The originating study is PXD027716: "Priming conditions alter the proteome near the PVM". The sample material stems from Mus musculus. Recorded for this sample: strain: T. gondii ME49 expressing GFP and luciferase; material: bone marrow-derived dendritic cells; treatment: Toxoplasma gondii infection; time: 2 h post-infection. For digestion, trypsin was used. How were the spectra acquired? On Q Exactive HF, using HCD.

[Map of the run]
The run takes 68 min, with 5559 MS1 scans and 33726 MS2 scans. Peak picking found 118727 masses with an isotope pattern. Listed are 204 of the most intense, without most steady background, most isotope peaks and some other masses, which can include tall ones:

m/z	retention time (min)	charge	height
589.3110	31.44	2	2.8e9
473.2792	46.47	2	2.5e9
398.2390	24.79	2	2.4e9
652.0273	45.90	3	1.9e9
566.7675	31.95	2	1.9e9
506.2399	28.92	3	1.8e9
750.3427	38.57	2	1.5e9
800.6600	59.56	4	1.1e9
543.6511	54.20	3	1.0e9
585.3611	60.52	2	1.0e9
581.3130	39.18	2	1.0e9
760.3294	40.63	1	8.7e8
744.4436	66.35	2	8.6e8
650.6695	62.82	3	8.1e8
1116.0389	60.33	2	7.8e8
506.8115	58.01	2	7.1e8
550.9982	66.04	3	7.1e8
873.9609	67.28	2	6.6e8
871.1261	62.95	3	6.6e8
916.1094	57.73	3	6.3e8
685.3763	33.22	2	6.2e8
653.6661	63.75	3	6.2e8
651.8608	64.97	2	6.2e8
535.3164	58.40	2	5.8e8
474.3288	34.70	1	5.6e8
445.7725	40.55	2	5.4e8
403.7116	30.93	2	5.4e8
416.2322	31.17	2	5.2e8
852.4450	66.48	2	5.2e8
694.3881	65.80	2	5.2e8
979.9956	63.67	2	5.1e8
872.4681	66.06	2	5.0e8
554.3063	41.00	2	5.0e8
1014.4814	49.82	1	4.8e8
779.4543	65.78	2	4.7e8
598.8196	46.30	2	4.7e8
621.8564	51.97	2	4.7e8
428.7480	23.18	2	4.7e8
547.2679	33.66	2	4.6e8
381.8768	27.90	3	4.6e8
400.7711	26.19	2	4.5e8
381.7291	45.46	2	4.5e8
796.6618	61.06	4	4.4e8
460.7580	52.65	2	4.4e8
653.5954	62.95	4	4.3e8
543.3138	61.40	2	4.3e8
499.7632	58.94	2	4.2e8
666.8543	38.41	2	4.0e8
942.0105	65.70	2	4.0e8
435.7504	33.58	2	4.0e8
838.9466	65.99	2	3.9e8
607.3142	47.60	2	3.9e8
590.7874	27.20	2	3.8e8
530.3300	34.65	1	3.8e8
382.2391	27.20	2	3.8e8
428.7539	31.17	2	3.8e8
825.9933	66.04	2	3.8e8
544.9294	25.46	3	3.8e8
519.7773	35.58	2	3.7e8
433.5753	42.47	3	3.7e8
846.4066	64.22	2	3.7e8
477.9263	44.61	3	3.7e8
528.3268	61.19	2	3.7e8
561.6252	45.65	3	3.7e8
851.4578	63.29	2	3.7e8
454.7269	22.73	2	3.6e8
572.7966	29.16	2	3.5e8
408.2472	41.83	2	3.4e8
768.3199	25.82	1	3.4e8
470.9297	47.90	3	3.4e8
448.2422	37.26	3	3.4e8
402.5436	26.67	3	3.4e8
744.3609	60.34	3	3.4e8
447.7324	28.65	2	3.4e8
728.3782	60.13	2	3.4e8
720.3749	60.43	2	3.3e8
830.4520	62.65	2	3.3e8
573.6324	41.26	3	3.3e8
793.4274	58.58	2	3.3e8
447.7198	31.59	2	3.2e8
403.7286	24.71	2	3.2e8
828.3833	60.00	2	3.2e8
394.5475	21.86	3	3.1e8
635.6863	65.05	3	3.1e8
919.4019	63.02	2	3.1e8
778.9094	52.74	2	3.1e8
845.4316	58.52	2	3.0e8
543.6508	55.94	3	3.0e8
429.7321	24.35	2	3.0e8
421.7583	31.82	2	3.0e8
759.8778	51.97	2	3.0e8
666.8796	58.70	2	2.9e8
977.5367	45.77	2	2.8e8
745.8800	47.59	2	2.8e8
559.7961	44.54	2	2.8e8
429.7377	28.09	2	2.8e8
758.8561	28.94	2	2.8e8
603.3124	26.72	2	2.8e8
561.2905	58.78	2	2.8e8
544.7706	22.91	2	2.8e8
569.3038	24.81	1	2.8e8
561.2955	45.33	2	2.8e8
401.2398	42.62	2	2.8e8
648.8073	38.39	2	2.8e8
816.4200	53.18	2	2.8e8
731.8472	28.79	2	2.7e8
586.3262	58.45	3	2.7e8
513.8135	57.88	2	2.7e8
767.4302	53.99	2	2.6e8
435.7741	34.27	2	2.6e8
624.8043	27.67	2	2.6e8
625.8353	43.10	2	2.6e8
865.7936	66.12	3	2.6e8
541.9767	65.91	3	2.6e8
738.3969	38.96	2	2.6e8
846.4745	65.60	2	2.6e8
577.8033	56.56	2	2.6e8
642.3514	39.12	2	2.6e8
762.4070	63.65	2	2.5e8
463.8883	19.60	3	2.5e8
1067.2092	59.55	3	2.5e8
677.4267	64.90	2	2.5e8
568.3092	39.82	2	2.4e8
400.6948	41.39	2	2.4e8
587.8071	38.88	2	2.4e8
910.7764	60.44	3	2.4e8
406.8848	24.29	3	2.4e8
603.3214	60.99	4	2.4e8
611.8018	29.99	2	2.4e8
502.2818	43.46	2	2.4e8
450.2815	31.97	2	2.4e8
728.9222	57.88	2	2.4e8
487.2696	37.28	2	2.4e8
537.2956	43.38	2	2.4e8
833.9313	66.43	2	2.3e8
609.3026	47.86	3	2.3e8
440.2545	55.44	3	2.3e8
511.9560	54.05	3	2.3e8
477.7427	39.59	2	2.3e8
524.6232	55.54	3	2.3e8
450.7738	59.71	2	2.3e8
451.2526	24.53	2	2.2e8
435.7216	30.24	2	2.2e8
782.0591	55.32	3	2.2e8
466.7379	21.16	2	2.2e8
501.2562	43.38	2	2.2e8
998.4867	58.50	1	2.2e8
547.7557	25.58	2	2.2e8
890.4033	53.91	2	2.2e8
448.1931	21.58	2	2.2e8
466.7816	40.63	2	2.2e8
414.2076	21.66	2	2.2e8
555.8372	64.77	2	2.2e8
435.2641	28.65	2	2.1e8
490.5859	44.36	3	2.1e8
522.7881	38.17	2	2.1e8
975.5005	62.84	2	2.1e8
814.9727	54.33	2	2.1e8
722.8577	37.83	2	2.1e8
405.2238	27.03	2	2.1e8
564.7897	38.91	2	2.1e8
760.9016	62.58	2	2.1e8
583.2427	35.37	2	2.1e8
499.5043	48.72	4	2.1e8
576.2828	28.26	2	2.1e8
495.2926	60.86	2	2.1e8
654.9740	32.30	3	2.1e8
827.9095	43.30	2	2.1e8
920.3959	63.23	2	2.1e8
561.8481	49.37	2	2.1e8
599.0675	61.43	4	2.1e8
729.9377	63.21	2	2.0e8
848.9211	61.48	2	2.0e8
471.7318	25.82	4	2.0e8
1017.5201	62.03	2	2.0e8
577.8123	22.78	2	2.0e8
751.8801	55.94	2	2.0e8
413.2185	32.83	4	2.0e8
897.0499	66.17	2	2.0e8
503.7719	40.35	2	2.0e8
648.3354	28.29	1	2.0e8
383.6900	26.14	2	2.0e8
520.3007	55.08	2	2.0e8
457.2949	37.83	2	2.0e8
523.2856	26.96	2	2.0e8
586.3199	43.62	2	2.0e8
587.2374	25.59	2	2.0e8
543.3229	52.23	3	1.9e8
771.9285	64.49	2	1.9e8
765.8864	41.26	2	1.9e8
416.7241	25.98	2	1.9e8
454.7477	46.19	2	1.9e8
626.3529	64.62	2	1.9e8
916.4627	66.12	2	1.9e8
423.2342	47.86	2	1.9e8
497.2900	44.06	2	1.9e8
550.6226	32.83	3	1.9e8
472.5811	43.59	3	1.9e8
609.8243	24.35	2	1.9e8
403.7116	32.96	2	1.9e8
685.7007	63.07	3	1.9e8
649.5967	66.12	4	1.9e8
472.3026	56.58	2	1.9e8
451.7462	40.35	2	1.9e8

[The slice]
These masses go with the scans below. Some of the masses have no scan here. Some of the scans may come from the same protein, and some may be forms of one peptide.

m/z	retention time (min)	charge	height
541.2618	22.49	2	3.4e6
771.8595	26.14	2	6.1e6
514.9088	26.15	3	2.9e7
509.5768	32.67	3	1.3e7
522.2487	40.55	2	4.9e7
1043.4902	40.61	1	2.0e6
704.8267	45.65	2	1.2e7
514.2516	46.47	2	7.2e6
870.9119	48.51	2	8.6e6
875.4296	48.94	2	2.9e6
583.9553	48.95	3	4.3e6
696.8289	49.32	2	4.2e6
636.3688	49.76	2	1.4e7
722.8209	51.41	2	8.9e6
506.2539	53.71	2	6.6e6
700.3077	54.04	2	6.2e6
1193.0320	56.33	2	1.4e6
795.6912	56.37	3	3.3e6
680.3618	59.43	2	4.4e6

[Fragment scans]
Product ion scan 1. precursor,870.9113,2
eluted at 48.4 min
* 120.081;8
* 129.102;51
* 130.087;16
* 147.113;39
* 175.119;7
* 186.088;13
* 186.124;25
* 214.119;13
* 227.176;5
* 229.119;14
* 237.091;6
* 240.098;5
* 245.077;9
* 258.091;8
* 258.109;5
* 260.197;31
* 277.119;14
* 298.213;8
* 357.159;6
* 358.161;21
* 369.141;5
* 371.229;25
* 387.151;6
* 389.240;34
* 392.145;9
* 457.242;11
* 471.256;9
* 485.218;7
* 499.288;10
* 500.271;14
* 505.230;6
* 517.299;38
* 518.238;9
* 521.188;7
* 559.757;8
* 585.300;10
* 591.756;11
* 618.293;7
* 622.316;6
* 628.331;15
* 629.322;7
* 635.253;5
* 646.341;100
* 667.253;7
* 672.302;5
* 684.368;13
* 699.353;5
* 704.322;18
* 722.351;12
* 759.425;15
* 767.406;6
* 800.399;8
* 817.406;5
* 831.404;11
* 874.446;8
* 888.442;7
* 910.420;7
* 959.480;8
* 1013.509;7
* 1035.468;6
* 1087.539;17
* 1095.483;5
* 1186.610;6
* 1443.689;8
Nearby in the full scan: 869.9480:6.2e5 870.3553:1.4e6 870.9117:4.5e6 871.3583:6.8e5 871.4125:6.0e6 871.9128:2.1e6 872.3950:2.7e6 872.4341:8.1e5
Fragment matches: 147.113 (y1) | 260.197 (y2) | 389.240 (y3) | 517.299 (y4) | 646.341 (y5) | 759.425 (y6) | 910.420 (y7) | 214.119 (b2) | 457.242 (b4) | 585.300 (b5) | 684.368 (b6) | 831.404 (b7) | 1095.483 (b9) | 129.102 (y1-H2O) | 130.087 (y1-NH3) | 371.229 (y3-H2O) | 499.288 (y4-H2O) | 500.271 (y4-NH3) | 628.331 (y5-H2O) | 767.406 (b7-CH4SO) | 186.124 (a2) | 240.098 (internal-EQ-H2O) | 258.109 (internal-EQ) | 369.141 (internal-EQE-H2O) | 387.151 (internal-EQE) | 471.256 (internal-VKDQ)
Assignment: NVKDQVM(ox)C(triox)IEQEIK
How sure: 0.90

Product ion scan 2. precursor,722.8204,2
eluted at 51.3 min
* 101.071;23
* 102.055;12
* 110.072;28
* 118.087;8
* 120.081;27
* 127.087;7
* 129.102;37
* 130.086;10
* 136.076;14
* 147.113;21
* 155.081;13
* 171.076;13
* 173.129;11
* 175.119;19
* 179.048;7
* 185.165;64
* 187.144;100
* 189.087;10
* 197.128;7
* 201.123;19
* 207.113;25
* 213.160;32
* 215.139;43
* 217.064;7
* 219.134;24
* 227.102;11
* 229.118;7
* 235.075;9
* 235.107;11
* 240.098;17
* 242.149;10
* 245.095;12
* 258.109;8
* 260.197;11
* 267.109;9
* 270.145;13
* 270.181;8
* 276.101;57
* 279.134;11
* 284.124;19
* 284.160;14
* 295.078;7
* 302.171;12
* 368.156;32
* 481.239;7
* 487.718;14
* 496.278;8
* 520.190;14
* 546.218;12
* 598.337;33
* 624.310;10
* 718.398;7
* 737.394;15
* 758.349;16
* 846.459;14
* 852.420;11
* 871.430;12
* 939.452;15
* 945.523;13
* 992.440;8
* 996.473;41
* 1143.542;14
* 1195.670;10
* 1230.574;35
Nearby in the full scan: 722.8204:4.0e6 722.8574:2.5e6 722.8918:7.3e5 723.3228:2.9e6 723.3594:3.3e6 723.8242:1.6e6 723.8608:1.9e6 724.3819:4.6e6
Fragment matches: 118.087 (y1) | 219.134 (y2) | 213.160 (b2) | 270.181 (b3) | 496.278 (b5) | 992.440 (b9) | 201.123 (y2-H2O) | 185.165 (a2) | 102.055 (Imm-E) | 120.081 (Imm-F)
Assignment: IVGPEFDSM(ox)M(ox)STV
How sure: 0.99
Probably mixed in: TLSFGSDLNYATR (2+), giving 175.119 (y1) | 215.139 (b2) | 302.171 (b3) | 624.310 (y5) | 737.394 (y6) | 852.420 (y7) | 939.452 (y8) | 996.473 (y9) | 1143.542 (y10) | 1230.574 (y11)

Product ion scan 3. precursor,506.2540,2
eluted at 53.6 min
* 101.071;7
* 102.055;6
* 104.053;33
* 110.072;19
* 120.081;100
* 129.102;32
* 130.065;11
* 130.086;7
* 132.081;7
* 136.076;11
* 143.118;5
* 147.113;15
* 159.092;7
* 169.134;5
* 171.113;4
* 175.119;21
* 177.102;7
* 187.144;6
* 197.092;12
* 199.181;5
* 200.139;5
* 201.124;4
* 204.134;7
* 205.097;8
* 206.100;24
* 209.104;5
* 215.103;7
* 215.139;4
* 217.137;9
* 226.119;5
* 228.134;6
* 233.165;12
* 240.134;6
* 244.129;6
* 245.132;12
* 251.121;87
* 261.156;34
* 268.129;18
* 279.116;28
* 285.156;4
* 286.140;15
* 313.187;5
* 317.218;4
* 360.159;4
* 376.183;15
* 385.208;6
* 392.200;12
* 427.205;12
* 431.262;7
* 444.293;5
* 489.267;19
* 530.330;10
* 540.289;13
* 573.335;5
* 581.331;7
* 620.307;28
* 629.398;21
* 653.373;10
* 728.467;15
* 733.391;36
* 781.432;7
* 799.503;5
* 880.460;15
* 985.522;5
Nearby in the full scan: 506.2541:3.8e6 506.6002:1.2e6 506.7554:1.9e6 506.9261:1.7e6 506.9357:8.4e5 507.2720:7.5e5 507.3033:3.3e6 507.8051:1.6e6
Fragment matches: 147.113 (y1) | 261.156 (y2) | 376.183 (y3) | 489.267 (y4) | 620.307 (y5) | 733.391 (y6) | 880.460 (y7) | 279.116 (b2) | 392.200 (b3) | 129.102 (y1-H2O) | 130.086 (y1-NH3) | 244.129 (y2-NH3) | 251.121 (a2) | 217.137 (internal-LM-CO) | 245.132 (internal-LM) | 360.159 (internal-MLD) | 104.053 (Imm-M) | 120.081 (Imm-F)
Assignment: MFLMLDNK
How sure: 0.99

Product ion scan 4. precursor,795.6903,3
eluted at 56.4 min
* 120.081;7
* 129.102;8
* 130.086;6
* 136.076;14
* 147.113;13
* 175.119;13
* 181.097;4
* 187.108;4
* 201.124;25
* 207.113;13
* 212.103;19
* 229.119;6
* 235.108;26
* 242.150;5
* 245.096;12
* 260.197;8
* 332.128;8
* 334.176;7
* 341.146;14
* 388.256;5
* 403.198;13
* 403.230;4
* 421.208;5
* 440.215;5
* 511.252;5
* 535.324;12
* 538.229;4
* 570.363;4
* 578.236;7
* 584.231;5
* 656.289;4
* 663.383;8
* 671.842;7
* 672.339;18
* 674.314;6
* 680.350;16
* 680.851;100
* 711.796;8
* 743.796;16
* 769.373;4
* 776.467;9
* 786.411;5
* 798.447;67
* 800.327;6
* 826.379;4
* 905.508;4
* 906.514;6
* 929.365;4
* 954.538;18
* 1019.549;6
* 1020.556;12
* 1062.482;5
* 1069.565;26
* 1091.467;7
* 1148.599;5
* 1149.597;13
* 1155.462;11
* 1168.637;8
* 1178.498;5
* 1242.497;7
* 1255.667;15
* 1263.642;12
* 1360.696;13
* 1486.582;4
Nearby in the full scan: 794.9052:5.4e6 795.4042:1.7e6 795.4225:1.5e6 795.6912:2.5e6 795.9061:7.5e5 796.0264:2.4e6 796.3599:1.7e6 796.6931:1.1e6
Fragment matches: 175.119 (y1) | 538.229 (y4) | 800.327 (y6) | 929.365 (y7) | 1155.462 (y9) | 578.236 (y9++) | 1242.497 (y10) | 1486.582 (y12) | 743.796 (y12++) | 242.150 (b2) | 1091.467 (y9-CH4SO) | 1178.498 (y10-CH4SO) | 711.796 (y12-CH4SO++) | 656.289 (b6-NH3) | 769.373 (b7-NH3) | 120.081 (Imm-F)
Assignment: LQTTDNLLPM(ox)SPEEFDEM(ox)SR
How sure: 0.90

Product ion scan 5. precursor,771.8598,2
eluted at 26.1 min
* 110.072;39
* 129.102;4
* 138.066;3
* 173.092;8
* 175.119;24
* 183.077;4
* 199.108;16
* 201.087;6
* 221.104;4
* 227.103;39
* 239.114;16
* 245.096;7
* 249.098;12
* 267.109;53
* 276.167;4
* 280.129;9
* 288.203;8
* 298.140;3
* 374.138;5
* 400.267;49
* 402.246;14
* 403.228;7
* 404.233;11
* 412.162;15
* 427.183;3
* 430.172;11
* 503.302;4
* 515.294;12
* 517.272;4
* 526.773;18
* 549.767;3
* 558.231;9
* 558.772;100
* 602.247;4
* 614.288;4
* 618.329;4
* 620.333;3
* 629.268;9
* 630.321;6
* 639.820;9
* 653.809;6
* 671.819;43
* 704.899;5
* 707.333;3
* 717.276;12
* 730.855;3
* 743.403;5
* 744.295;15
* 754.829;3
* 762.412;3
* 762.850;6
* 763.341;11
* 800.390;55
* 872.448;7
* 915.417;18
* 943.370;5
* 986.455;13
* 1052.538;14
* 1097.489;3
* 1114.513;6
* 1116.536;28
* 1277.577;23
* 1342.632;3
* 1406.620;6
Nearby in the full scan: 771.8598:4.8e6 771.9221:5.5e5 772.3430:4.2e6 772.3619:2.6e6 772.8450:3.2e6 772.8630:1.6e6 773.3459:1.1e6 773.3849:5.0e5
Fragment matches: 175.119 (y1) | 400.267 (y3) | 515.294 (y4) | 630.321 (y5) | 743.403 (y6) | 872.448 (y7) | 1116.536 (y9) | 558.772 (y9++) | 1342.632 (y11) | 671.819 (y11++) | 707.333 (y12++) | 201.087 (b2) | 298.140 (b3) | 427.183 (b4) | 1052.538 (y9-CH4SO) | 526.773 (y9-CH4SO++) | 549.767 (y9-H2O++) | 614.288 (y10-H2O++) | 639.820 (y11-CH4SO++) | 183.077 (b2-H2O) | 280.129 (b3-H2O) | 173.092 (a2) | 762.850 (parent-H2O++) | 763.341 (parent-NH3++) | 374.138 (internal-EPM(ox)) | 602.247 (internal-PM(ox)ELD) | 717.276 (internal-PM(ox)ELDD)
Assignment: EAPEPM(ox)ELDDPKR
How sure: 0.99

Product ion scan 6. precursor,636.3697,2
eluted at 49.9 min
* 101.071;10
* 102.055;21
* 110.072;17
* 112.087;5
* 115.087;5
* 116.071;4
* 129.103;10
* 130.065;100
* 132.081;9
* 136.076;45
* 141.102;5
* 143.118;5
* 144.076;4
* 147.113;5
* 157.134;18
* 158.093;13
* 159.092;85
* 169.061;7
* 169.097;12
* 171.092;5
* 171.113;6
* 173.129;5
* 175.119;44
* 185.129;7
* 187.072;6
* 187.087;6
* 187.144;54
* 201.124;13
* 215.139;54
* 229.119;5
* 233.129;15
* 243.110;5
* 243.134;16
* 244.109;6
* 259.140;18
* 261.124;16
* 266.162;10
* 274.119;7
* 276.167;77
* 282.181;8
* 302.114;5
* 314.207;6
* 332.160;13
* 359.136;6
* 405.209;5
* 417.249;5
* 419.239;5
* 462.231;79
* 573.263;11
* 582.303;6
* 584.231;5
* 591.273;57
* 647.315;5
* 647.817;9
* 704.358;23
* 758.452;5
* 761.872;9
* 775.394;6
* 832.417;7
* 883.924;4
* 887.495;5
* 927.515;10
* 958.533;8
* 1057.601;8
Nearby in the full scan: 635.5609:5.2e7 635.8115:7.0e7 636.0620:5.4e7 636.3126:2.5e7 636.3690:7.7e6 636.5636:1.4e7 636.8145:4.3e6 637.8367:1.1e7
Fragment matches: 175.119 (y1) | 758.452 (y6) | 887.495 (y7) | 958.533 (y8) | 1057.601 (y9) | 215.139 (b2) | 314.207 (b3) | 158.093 (y1-NH3) | 187.144 (a2) | 101.071 (Imm-Q) | 102.055 (Imm-E) | 112.087 (Imm-R-NH3)
Assignment: TIVAETLQQIR
How sure: 0.99

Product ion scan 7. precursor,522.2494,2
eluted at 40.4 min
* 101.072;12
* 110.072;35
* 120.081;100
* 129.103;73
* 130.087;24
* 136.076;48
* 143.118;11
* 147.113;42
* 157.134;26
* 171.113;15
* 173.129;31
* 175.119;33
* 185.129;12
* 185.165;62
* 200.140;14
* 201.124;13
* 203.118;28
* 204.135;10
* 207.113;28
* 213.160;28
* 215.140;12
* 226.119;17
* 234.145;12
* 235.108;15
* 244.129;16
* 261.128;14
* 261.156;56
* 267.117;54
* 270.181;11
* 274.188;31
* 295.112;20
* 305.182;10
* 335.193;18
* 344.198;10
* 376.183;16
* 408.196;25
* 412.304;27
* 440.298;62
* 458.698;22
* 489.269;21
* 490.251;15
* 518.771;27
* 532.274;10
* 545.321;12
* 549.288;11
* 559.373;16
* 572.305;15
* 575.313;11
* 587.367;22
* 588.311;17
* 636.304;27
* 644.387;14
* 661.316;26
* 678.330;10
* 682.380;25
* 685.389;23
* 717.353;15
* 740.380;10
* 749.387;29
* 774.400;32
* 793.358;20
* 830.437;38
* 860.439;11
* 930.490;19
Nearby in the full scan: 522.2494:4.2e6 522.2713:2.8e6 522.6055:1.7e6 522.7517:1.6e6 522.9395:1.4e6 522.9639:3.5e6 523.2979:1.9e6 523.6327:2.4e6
Against scan 3, the neutral mass is about 31.99 Da heavier. The peaks in common include that scan's y1, y2, y3 and y4.
Fragment matches: 147.113 (y1) | 261.156 (y2) | 376.183 (y3) | 489.269 (y4) | 636.304 (y5) | 749.387 (y6) | 295.112 (b2) | 408.196 (b3) | 129.103 (y1-H2O) | 130.087 (y1-NH3) | 244.129 (y2-NH3) | 572.305 (y5-CH4SO) | 685.389 (y6-CH4SO) | 344.198 (b3-CH4SO) | 267.117 (a2) | 490.251 (parent-CH4SO++) | 120.081 (Imm-F)
Assignment: M(ox)FLM(ox)LDNK
How sure: 0.99

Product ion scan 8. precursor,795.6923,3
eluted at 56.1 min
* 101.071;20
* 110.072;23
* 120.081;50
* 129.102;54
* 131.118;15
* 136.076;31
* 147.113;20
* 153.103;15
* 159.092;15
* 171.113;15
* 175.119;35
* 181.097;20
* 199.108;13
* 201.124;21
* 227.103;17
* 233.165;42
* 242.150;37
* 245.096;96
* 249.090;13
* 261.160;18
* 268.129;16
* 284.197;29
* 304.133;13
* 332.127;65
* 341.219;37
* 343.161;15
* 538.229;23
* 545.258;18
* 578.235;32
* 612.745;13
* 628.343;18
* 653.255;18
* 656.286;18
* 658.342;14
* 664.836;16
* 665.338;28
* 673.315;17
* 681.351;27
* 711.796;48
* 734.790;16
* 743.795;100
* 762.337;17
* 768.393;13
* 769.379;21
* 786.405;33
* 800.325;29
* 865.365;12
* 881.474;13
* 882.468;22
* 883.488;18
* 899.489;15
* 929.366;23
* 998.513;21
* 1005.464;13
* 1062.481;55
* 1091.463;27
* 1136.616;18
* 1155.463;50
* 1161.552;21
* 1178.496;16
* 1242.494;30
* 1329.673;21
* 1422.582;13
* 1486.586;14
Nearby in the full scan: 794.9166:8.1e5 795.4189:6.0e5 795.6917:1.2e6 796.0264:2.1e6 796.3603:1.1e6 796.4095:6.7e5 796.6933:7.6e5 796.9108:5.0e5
The same precursor as scan 4 and at about the same time. The peaks in common include that scan's y4, y6, y7, y9, y9++, y10, y12 and y12++.
Fragment matches: 175.119 (y1) | 538.229 (y4) | 653.255 (y5) | 800.325 (y6) | 929.366 (y7) | 1155.463 (y9) | 578.235 (y9++) | 1242.494 (y10) | 1486.586 (y12) | 743.795 (y12++) | 242.150 (b2) | 673.315 (b6) | 786.405 (b7) | 899.489 (b8) | 865.365 (y7-CH4SO) | 1091.463 (y9-CH4SO) | 1178.496 (y10-CH4SO) | 612.745 (y10-H2O++) | 1422.582 (y12-CH4SO) | 711.796 (y12-CH4SO++) | 734.790 (y12-H2O++) | 656.286 (b6-NH3) | 768.393 (b7-H2O) | 769.379 (b7-NH3) | 881.474 (b8-H2O) | 332.127 (internal-PM(ox)S) | 341.219 (internal-NLL) | 343.161 (internal-DNL) | 101.071 (Imm-Q) | 120.081 (Imm-F)
Assignment: LQTTDNLLPM(ox)SPEEFDEM(ox)SR
How sure: 0.99

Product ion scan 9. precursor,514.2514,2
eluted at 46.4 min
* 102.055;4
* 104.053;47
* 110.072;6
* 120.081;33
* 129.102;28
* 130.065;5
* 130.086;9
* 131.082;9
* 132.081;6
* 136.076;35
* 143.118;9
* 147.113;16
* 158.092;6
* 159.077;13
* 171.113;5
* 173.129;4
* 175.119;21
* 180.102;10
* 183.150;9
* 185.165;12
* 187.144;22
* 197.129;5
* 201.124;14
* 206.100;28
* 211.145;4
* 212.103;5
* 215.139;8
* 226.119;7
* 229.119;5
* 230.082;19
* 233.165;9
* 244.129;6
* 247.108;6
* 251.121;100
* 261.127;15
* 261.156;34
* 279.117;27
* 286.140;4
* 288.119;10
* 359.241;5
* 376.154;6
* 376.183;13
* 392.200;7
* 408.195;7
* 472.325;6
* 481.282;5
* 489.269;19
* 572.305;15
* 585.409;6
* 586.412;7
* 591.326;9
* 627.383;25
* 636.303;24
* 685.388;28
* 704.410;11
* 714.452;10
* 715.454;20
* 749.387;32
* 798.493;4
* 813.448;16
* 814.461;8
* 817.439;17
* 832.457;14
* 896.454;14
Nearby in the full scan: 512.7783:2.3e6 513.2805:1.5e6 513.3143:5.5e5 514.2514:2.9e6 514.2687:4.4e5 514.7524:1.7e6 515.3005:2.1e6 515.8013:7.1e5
Compared with scan 7, this peptide measures about 16.00 Da lighter. Shared peaks include scan 7's y1, y2, y3, y4, y5 and y6. Moved by the same mass: scan 7's b2 to 279.117, b3 to 392.200.
Fragment matches: 147.113 (y1) | 261.156 (y2) | 376.183 (y3) | 489.269 (y4) | 636.303 (y5) | 749.387 (y6) | 896.454 (y7) | 279.117 (b2) | 392.200 (b3) | 129.102 (y1-H2O) | 130.086 (y1-NH3) | 244.129 (y2-NH3) | 572.305 (y5-CH4SO) | 685.388 (y6-CH4SO) | 832.457 (y7-CH4SO) | 251.121 (a2) | 201.124 (internal-LD-CO) | 229.119 (internal-LD) | 261.127 (internal-LM(ox)) | 376.154 (internal-M(ox)LD) | 408.195 (internal-FLM(ox)) | 104.053 (Imm-M) | 120.081 (Imm-F)
Assignment: MFLM(ox)LDNK
How sure: 0.99

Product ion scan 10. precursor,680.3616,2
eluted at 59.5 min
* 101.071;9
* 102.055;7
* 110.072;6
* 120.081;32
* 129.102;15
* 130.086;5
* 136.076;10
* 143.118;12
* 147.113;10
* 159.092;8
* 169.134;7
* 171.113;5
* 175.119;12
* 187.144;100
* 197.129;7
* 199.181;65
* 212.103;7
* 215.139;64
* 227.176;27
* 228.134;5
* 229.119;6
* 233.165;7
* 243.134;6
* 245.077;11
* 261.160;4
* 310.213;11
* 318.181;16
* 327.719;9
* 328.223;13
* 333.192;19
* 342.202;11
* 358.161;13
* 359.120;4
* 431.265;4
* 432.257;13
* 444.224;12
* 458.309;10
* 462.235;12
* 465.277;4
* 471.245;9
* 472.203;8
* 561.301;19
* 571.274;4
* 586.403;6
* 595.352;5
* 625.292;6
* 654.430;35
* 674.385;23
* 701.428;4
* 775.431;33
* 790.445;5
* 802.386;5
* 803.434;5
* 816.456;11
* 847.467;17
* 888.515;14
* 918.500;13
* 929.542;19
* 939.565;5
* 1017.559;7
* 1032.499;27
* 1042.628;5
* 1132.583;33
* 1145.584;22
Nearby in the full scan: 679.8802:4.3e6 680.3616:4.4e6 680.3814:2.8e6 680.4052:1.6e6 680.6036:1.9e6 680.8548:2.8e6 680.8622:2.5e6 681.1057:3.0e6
Fragment matches: 147.113 (y1) | 333.192 (y2) | 462.235 (y3) | 561.301 (y4) | 674.385 (y5) | 803.434 (y6) | 1032.499 (y8) | 1145.584 (y9) | 215.139 (b2) | 328.223 (b3) | 129.102 (y1-H2O) | 130.086 (y1-NH3) | 444.224 (y3-H2O) | 197.129 (b2-H2O) | 310.213 (b3-H2O) | 187.144 (a2) | 342.202 (internal-ELV) | 358.161 (internal-DEL) | 359.120 (internal-NDE) | 471.245 (internal-ELVE) | 472.203 (internal-INDE) | 102.055 (Imm-E) | 159.092 (Imm-W)
Assignment: TLINDELVEWK
How sure: 0.99

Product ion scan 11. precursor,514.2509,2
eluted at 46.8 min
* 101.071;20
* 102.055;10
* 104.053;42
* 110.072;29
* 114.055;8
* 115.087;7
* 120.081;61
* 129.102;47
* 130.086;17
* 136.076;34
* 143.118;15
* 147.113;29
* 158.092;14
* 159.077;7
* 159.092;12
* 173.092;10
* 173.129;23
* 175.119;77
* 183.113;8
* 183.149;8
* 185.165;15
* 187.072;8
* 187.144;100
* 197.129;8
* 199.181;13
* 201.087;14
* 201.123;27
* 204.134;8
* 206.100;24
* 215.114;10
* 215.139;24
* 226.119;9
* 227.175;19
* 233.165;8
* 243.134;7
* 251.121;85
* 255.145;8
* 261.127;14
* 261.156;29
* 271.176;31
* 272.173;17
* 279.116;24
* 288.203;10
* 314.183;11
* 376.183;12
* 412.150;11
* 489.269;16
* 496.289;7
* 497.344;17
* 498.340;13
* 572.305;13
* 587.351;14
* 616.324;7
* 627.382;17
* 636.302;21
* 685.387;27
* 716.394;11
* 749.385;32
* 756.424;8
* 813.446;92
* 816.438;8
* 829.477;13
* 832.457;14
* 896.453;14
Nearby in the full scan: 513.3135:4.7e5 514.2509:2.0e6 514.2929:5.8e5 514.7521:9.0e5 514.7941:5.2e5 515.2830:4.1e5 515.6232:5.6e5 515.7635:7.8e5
Same precursor as scan 9 and at about the same time. The peaks in common include scan 9's b2, y1, y2, y3, y4, y5, y6 and y7.
Fragment matches: 147.113 (y1) | 261.156 (y2) | 376.183 (y3) | 489.269 (y4) | 636.302 (y5) | 749.385 (y6) | 896.453 (y7) | 279.116 (b2) | 129.102 (y1-H2O) | 130.086 (y1-NH3) | 572.305 (y5-CH4SO) | 685.387 (y6-CH4SO) | 832.457 (y7-CH4SO) | 251.121 (a2) | 104.053 (Imm-M) | 120.081 (Imm-F)
Assignment: MFLM(ox)LDNK
How sure: 0.99

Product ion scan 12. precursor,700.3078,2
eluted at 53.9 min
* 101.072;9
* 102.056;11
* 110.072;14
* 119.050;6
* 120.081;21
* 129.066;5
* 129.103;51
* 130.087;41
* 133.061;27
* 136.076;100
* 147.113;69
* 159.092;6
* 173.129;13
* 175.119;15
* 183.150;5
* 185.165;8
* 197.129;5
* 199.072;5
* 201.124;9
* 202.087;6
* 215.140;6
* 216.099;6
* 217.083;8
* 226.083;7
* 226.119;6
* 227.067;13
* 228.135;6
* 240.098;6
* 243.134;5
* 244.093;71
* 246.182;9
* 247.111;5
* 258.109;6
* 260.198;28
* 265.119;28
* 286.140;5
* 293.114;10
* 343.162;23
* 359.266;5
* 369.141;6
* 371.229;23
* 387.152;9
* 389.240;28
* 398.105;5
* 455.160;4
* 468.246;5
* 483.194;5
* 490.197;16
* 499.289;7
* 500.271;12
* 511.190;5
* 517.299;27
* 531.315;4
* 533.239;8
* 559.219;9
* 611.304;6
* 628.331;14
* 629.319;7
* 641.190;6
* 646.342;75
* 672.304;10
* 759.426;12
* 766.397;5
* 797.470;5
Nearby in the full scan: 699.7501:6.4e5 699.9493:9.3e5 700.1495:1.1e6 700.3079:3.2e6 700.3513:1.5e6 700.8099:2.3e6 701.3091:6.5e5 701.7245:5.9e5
Against scan 1, the neutral mass is about 341.21 Da lighter. Recurring here: scan 1's y1, y2, y3, y4, y5 and y6. Moved by the same mass: scan 1's b5 to 244.093 (b2 here), b6 to 343.162 (b3 here), b7 to 490.197 (b4 here).
Fragment matches: 147.113 (y1) | 260.198 (y2) | 389.240 (y3) | 517.299 (y4) | 646.342 (y5) | 759.426 (y6) | 244.093 (b2) | 343.162 (b3) | 490.197 (b4) | 641.190 (b5) | 129.103 (y1-H2O) | 130.087 (y1-NH3) | 371.229 (y3-H2O) | 499.289 (y4-H2O) | 500.271 (y4-NH3) | 628.331 (y5-H2O) | 629.319 (y5-NH3) | 226.083 (b2-H2O) | 227.067 (b2-NH3) | 216.099 (a2) | 215.140 (internal-IE-CO) | 228.135 (internal-QV) | 240.098 (internal-EQ-H2O) | 243.134 (internal-IE) | 247.111 (internal-VM(ox)) | 258.109 (internal-EQ) | 369.141 (internal-EQE-H2O) | 387.152 (internal-EQE) | 398.105 (internal-VM(ox)C(triox)) | 511.190 (internal-VM(ox)C(triox)I) | 101.072 (Imm-Q) | 102.056 (Imm-E)
Assignment: DQVM(ox)C(triox)IEQEIK
How sure: 0.90

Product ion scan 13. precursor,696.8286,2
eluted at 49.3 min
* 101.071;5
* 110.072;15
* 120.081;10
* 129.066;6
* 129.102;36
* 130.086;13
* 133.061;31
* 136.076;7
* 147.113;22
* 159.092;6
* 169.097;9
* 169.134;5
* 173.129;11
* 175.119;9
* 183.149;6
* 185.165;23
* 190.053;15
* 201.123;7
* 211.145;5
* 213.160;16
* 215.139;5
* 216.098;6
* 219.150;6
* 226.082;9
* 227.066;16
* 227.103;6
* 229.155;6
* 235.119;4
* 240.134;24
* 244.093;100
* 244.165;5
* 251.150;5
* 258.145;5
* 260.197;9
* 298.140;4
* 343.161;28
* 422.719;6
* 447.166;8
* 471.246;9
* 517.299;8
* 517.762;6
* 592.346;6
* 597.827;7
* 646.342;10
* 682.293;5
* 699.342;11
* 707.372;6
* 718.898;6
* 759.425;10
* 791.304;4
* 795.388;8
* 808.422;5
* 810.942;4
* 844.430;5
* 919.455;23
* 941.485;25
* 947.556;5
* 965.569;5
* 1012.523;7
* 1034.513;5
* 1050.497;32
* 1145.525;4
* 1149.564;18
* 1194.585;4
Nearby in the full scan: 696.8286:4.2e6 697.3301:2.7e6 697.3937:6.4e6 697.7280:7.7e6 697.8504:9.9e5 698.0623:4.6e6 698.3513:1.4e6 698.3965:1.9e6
Against scan 12, this peptide measures about 6.96 Da lighter. The peaks in common include scan 12's b2, b3, y1, y2, y4, y5 and y6.
Fragment matches: 147.113 (y1) | 260.197 (y2) | 517.299 (y4) | 646.342 (y5) | 759.425 (y6) | 919.455 (y7) | 1050.497 (y8) | 1149.564 (y9) | 244.093 (b2) | 343.161 (b3) | 129.102 (y1-H2O) | 130.086 (y1-NH3) | 226.082 (b2-H2O) | 227.066 (b2-NH3) | 216.098 (a2) | 101.071 (Imm-Q)
Assignment: DQVMC(cam)IEQEIK
How sure: 0.99

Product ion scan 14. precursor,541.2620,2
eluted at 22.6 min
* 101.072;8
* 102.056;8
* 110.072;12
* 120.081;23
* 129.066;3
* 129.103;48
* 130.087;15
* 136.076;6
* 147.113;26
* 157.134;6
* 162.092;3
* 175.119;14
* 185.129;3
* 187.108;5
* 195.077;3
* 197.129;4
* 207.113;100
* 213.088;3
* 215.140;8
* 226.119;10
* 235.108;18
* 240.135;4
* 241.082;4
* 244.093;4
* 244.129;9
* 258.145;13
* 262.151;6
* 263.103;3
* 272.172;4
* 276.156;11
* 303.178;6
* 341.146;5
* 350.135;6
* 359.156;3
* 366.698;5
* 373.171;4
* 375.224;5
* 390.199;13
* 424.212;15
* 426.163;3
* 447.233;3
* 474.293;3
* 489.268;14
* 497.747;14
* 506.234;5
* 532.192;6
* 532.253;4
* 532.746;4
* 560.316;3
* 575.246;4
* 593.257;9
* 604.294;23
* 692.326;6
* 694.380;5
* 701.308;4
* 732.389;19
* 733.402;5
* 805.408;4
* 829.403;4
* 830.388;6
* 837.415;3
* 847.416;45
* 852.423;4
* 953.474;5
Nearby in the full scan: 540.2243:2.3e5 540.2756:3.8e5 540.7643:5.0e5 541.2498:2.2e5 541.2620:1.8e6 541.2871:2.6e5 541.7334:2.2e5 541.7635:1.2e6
Fragment matches: 147.113 (y1) | 276.156 (y2) | 390.199 (y3) | 489.268 (y4) | 604.294 (y5) | 732.389 (y6) | 366.698 (y6++) | 847.416 (y7) | 424.212 (y7++) | 497.747 (y8++) | 235.108 (b2) | 350.135 (b3) | 593.257 (b5) | 692.326 (b6) | 129.103 (y1-H2O) | 130.087 (y1-NH3) | 258.145 (y2-H2O) | 373.171 (y3-NH3) | 829.403 (y7-H2O) | 830.388 (y7-NH3) | 575.246 (b5-H2O) | 207.113 (a2) | 532.253 (parent-H2O++) | 532.746 (parent-NH3++) | 244.093 (internal-NE) | 244.129 (internal-DK) | 263.103 (internal-FD) | 359.156 (internal-DKD) | 102.056 (Imm-E) | 120.081 (Imm-F)
Assignment: SFDKDVNEK
How sure: 0.99

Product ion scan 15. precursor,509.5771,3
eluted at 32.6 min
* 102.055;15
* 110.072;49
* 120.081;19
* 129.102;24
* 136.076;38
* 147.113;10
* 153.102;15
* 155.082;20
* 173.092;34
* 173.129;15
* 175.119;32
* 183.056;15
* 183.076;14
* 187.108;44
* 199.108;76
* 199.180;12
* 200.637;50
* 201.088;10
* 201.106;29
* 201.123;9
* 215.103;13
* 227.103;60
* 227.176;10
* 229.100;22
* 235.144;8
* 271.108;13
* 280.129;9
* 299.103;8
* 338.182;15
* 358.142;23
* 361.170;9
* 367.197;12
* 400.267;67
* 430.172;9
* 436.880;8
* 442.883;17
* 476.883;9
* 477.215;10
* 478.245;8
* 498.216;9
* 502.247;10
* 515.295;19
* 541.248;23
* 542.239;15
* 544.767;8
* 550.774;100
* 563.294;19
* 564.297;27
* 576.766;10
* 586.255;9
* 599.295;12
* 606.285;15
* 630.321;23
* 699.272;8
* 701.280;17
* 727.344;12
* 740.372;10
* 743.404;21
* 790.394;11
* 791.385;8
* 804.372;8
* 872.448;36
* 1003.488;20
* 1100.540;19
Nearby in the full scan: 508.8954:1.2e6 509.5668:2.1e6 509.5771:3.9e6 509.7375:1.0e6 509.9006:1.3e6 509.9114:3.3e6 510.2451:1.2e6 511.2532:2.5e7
Compared with scan 5, the neutral mass is about 16.00 Da lighter. Recurring here: that scan's b2, y1, y3, y4, y5, y6 and y7. Moved by the same mass, divided by the ion's charge: that scan's y9 to 1100.540, y9++ to 550.774.
Fragment matches: 175.119 (y1) | 400.267 (y3) | 200.637 (y3++) | 515.295 (y4) | 630.321 (y5) | 743.404 (y6) | 872.448 (y7) | 1003.488 (y8) | 502.247 (y8++) | 1100.540 (y9) | 550.774 (y9++) | 442.883 (y11+++) | 201.088 (b2) | 606.285 (y10-H2O++) | 183.076 (b2-H2O) | 280.129 (b3-H2O) | 102.055 (a1) | 173.092 (a2) | 358.142 (internal-EPM) | 586.255 (internal-PMELD) | 701.280 (internal-PMELDD)
Assignment: EAPEPMELDDPKR
How sure: 0.99

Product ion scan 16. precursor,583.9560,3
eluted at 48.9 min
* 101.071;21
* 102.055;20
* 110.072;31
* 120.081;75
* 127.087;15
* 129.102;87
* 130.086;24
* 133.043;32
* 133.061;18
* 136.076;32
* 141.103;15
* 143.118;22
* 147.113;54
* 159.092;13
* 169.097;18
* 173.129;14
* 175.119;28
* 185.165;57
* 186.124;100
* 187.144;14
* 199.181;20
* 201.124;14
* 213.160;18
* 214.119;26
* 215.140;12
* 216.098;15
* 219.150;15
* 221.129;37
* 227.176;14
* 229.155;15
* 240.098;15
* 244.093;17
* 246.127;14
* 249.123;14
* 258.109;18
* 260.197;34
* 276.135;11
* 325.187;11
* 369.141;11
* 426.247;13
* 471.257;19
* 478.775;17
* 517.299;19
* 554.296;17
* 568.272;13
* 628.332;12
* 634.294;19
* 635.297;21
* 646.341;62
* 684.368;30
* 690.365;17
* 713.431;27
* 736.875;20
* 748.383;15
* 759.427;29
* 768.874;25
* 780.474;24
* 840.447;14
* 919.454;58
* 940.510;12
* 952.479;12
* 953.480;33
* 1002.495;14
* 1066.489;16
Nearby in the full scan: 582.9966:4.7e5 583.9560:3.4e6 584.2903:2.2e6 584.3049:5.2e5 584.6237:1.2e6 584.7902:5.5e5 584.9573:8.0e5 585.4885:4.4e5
Compared with scan 1, this peptide measures about 9.04 Da heavier. Recurring here: scan 1's b2, b6, y1, y2, y4, y5 and y6. Moved by the same mass: scan 1's y7 to 919.454.
Fragment matches: 147.113 (y1) | 260.197 (y2) | 517.299 (y4) | 646.341 (y5) | 759.427 (y6) | 919.454 (y7) | 1066.489 (y8) | 768.874 (y12++) | 214.119 (b2) | 684.368 (b6) | 129.102 (y1-H2O) | 130.086 (y1-NH3) | 628.332 (y5-H2O) | 1002.495 (y8-CH4SO) | 736.875 (y12-CH4SO++) | 325.187 (b3-NH3) | 568.272 (b5-NH3) | 186.124 (a2) | 471.257 (internal-VKDQ) | 101.071 (Imm-Q) | 102.055 (Imm-E) | 133.043 (Imm-C(cam))
Assignment: NVKDQVM(ox)C(cam)IEQEIK
How sure: 0.99

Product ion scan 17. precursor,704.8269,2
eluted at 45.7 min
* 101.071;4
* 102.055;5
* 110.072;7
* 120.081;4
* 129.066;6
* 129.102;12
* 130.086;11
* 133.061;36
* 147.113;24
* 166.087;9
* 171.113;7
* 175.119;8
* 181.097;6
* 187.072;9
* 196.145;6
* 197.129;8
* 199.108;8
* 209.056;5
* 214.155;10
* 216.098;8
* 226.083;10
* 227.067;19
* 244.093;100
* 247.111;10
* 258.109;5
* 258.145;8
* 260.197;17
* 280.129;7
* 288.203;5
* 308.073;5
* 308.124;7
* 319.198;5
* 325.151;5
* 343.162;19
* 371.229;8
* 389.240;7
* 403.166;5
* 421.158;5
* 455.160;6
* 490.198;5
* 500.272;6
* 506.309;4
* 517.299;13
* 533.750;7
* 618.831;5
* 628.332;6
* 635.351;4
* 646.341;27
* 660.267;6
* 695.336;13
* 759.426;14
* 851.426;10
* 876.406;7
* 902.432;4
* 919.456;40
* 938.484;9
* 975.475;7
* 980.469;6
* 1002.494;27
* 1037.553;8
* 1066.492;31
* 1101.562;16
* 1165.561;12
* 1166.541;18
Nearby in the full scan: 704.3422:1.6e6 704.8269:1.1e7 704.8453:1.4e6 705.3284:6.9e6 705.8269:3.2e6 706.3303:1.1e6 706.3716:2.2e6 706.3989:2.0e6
Relative to scan 12, the neutral mass is about 9.04 Da heavier. Shared peaks include scan 12's b3, b4, y1, y2, y3, y4, y5 and y6.
Fragment matches: 147.113 (y1) | 260.197 (y2) | 389.240 (y3) | 517.299 (y4) | 646.341 (y5) | 759.426 (y6) | 919.456 (y7) | 1066.492 (y8) | 533.750 (y8++) | 1165.561 (y9) | 244.093 (b2) | 343.162 (b3) | 490.198 (b4) | 129.102 (y1-H2O) | 130.086 (y1-NH3) | 371.229 (y3-H2O) | 500.272 (y4-NH3) | 628.332 (y5-H2O) | 902.432 (y7-NH3) | 1002.494 (y8-CH4SO) | 1101.562 (y9-CH4SO) | 226.083 (b2-H2O) | 227.067 (b2-NH3) | 325.151 (b3-H2O) | 216.098 (a2) | 247.111 (internal-VM(ox)) | 258.109 (internal-EQ) | 308.073 (internal-M(ox)C(cam)) | 403.166 (internal-C(cam)IE) | 421.158 (internal-M(ox)C(cam)I) | 101.071 (Imm-Q) | 102.055 (Imm-E)
Assignment: DQVM(ox)C(cam)IEQEIK
How sure: 0.99

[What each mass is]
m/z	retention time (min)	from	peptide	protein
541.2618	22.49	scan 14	SFDKDVNEK	a variant or close relative of Stat1
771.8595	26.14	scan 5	EAPEPM(ox)ELDDPKR	Stat1
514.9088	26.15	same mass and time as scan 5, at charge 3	EAPEPM(ox)ELDDPKR	Stat1
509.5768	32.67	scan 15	EAPEPMELDDPKR	Stat1
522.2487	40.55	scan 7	M(ox)FLM(ox)LDNK	Stat1
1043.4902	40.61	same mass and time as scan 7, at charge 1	M(ox)FLM(ox)LDNK	Stat1
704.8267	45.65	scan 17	DQVM(ox)C(cam)IEQEIK	Stat1
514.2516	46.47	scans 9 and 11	MFLM(ox)LDNK	Stat1
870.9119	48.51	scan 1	NVKDQVM(ox)C(triox)IEQEIK	Stat1
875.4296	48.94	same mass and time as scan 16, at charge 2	NVKDQVM(ox)C(cam)IEQEIK	Stat1
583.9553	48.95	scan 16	NVKDQVM(ox)C(cam)IEQEIK	Stat1
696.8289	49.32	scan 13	DQVMC(cam)IEQEIK	Stat1
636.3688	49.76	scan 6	TIVAETLQQIR	Stat1
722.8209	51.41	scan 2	IVGPEFDSM(ox)M(ox)STV	Stat1
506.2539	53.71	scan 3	MFLMLDNK	Stat1
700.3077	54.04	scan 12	DQVM(ox)C(triox)IEQEIK	Stat1
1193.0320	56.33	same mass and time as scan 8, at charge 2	LQTTDNLLPM(ox)SPEEFDEM(ox)SR	Stat1
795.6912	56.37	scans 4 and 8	LQTTDNLLPM(ox)SPEEFDEM(ox)SR	Stat1
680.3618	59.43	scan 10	TLINDELVEWK	Stat1

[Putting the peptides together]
- Scans 1, 2, 3, 4, 5, 6, 7, 8, 9, 10, 11, 12, 13, 14, 15, 16 and 17: 9 peptides of Signal transducer and activator of transcription 1 (Stat1, P42225) or of its close relatives.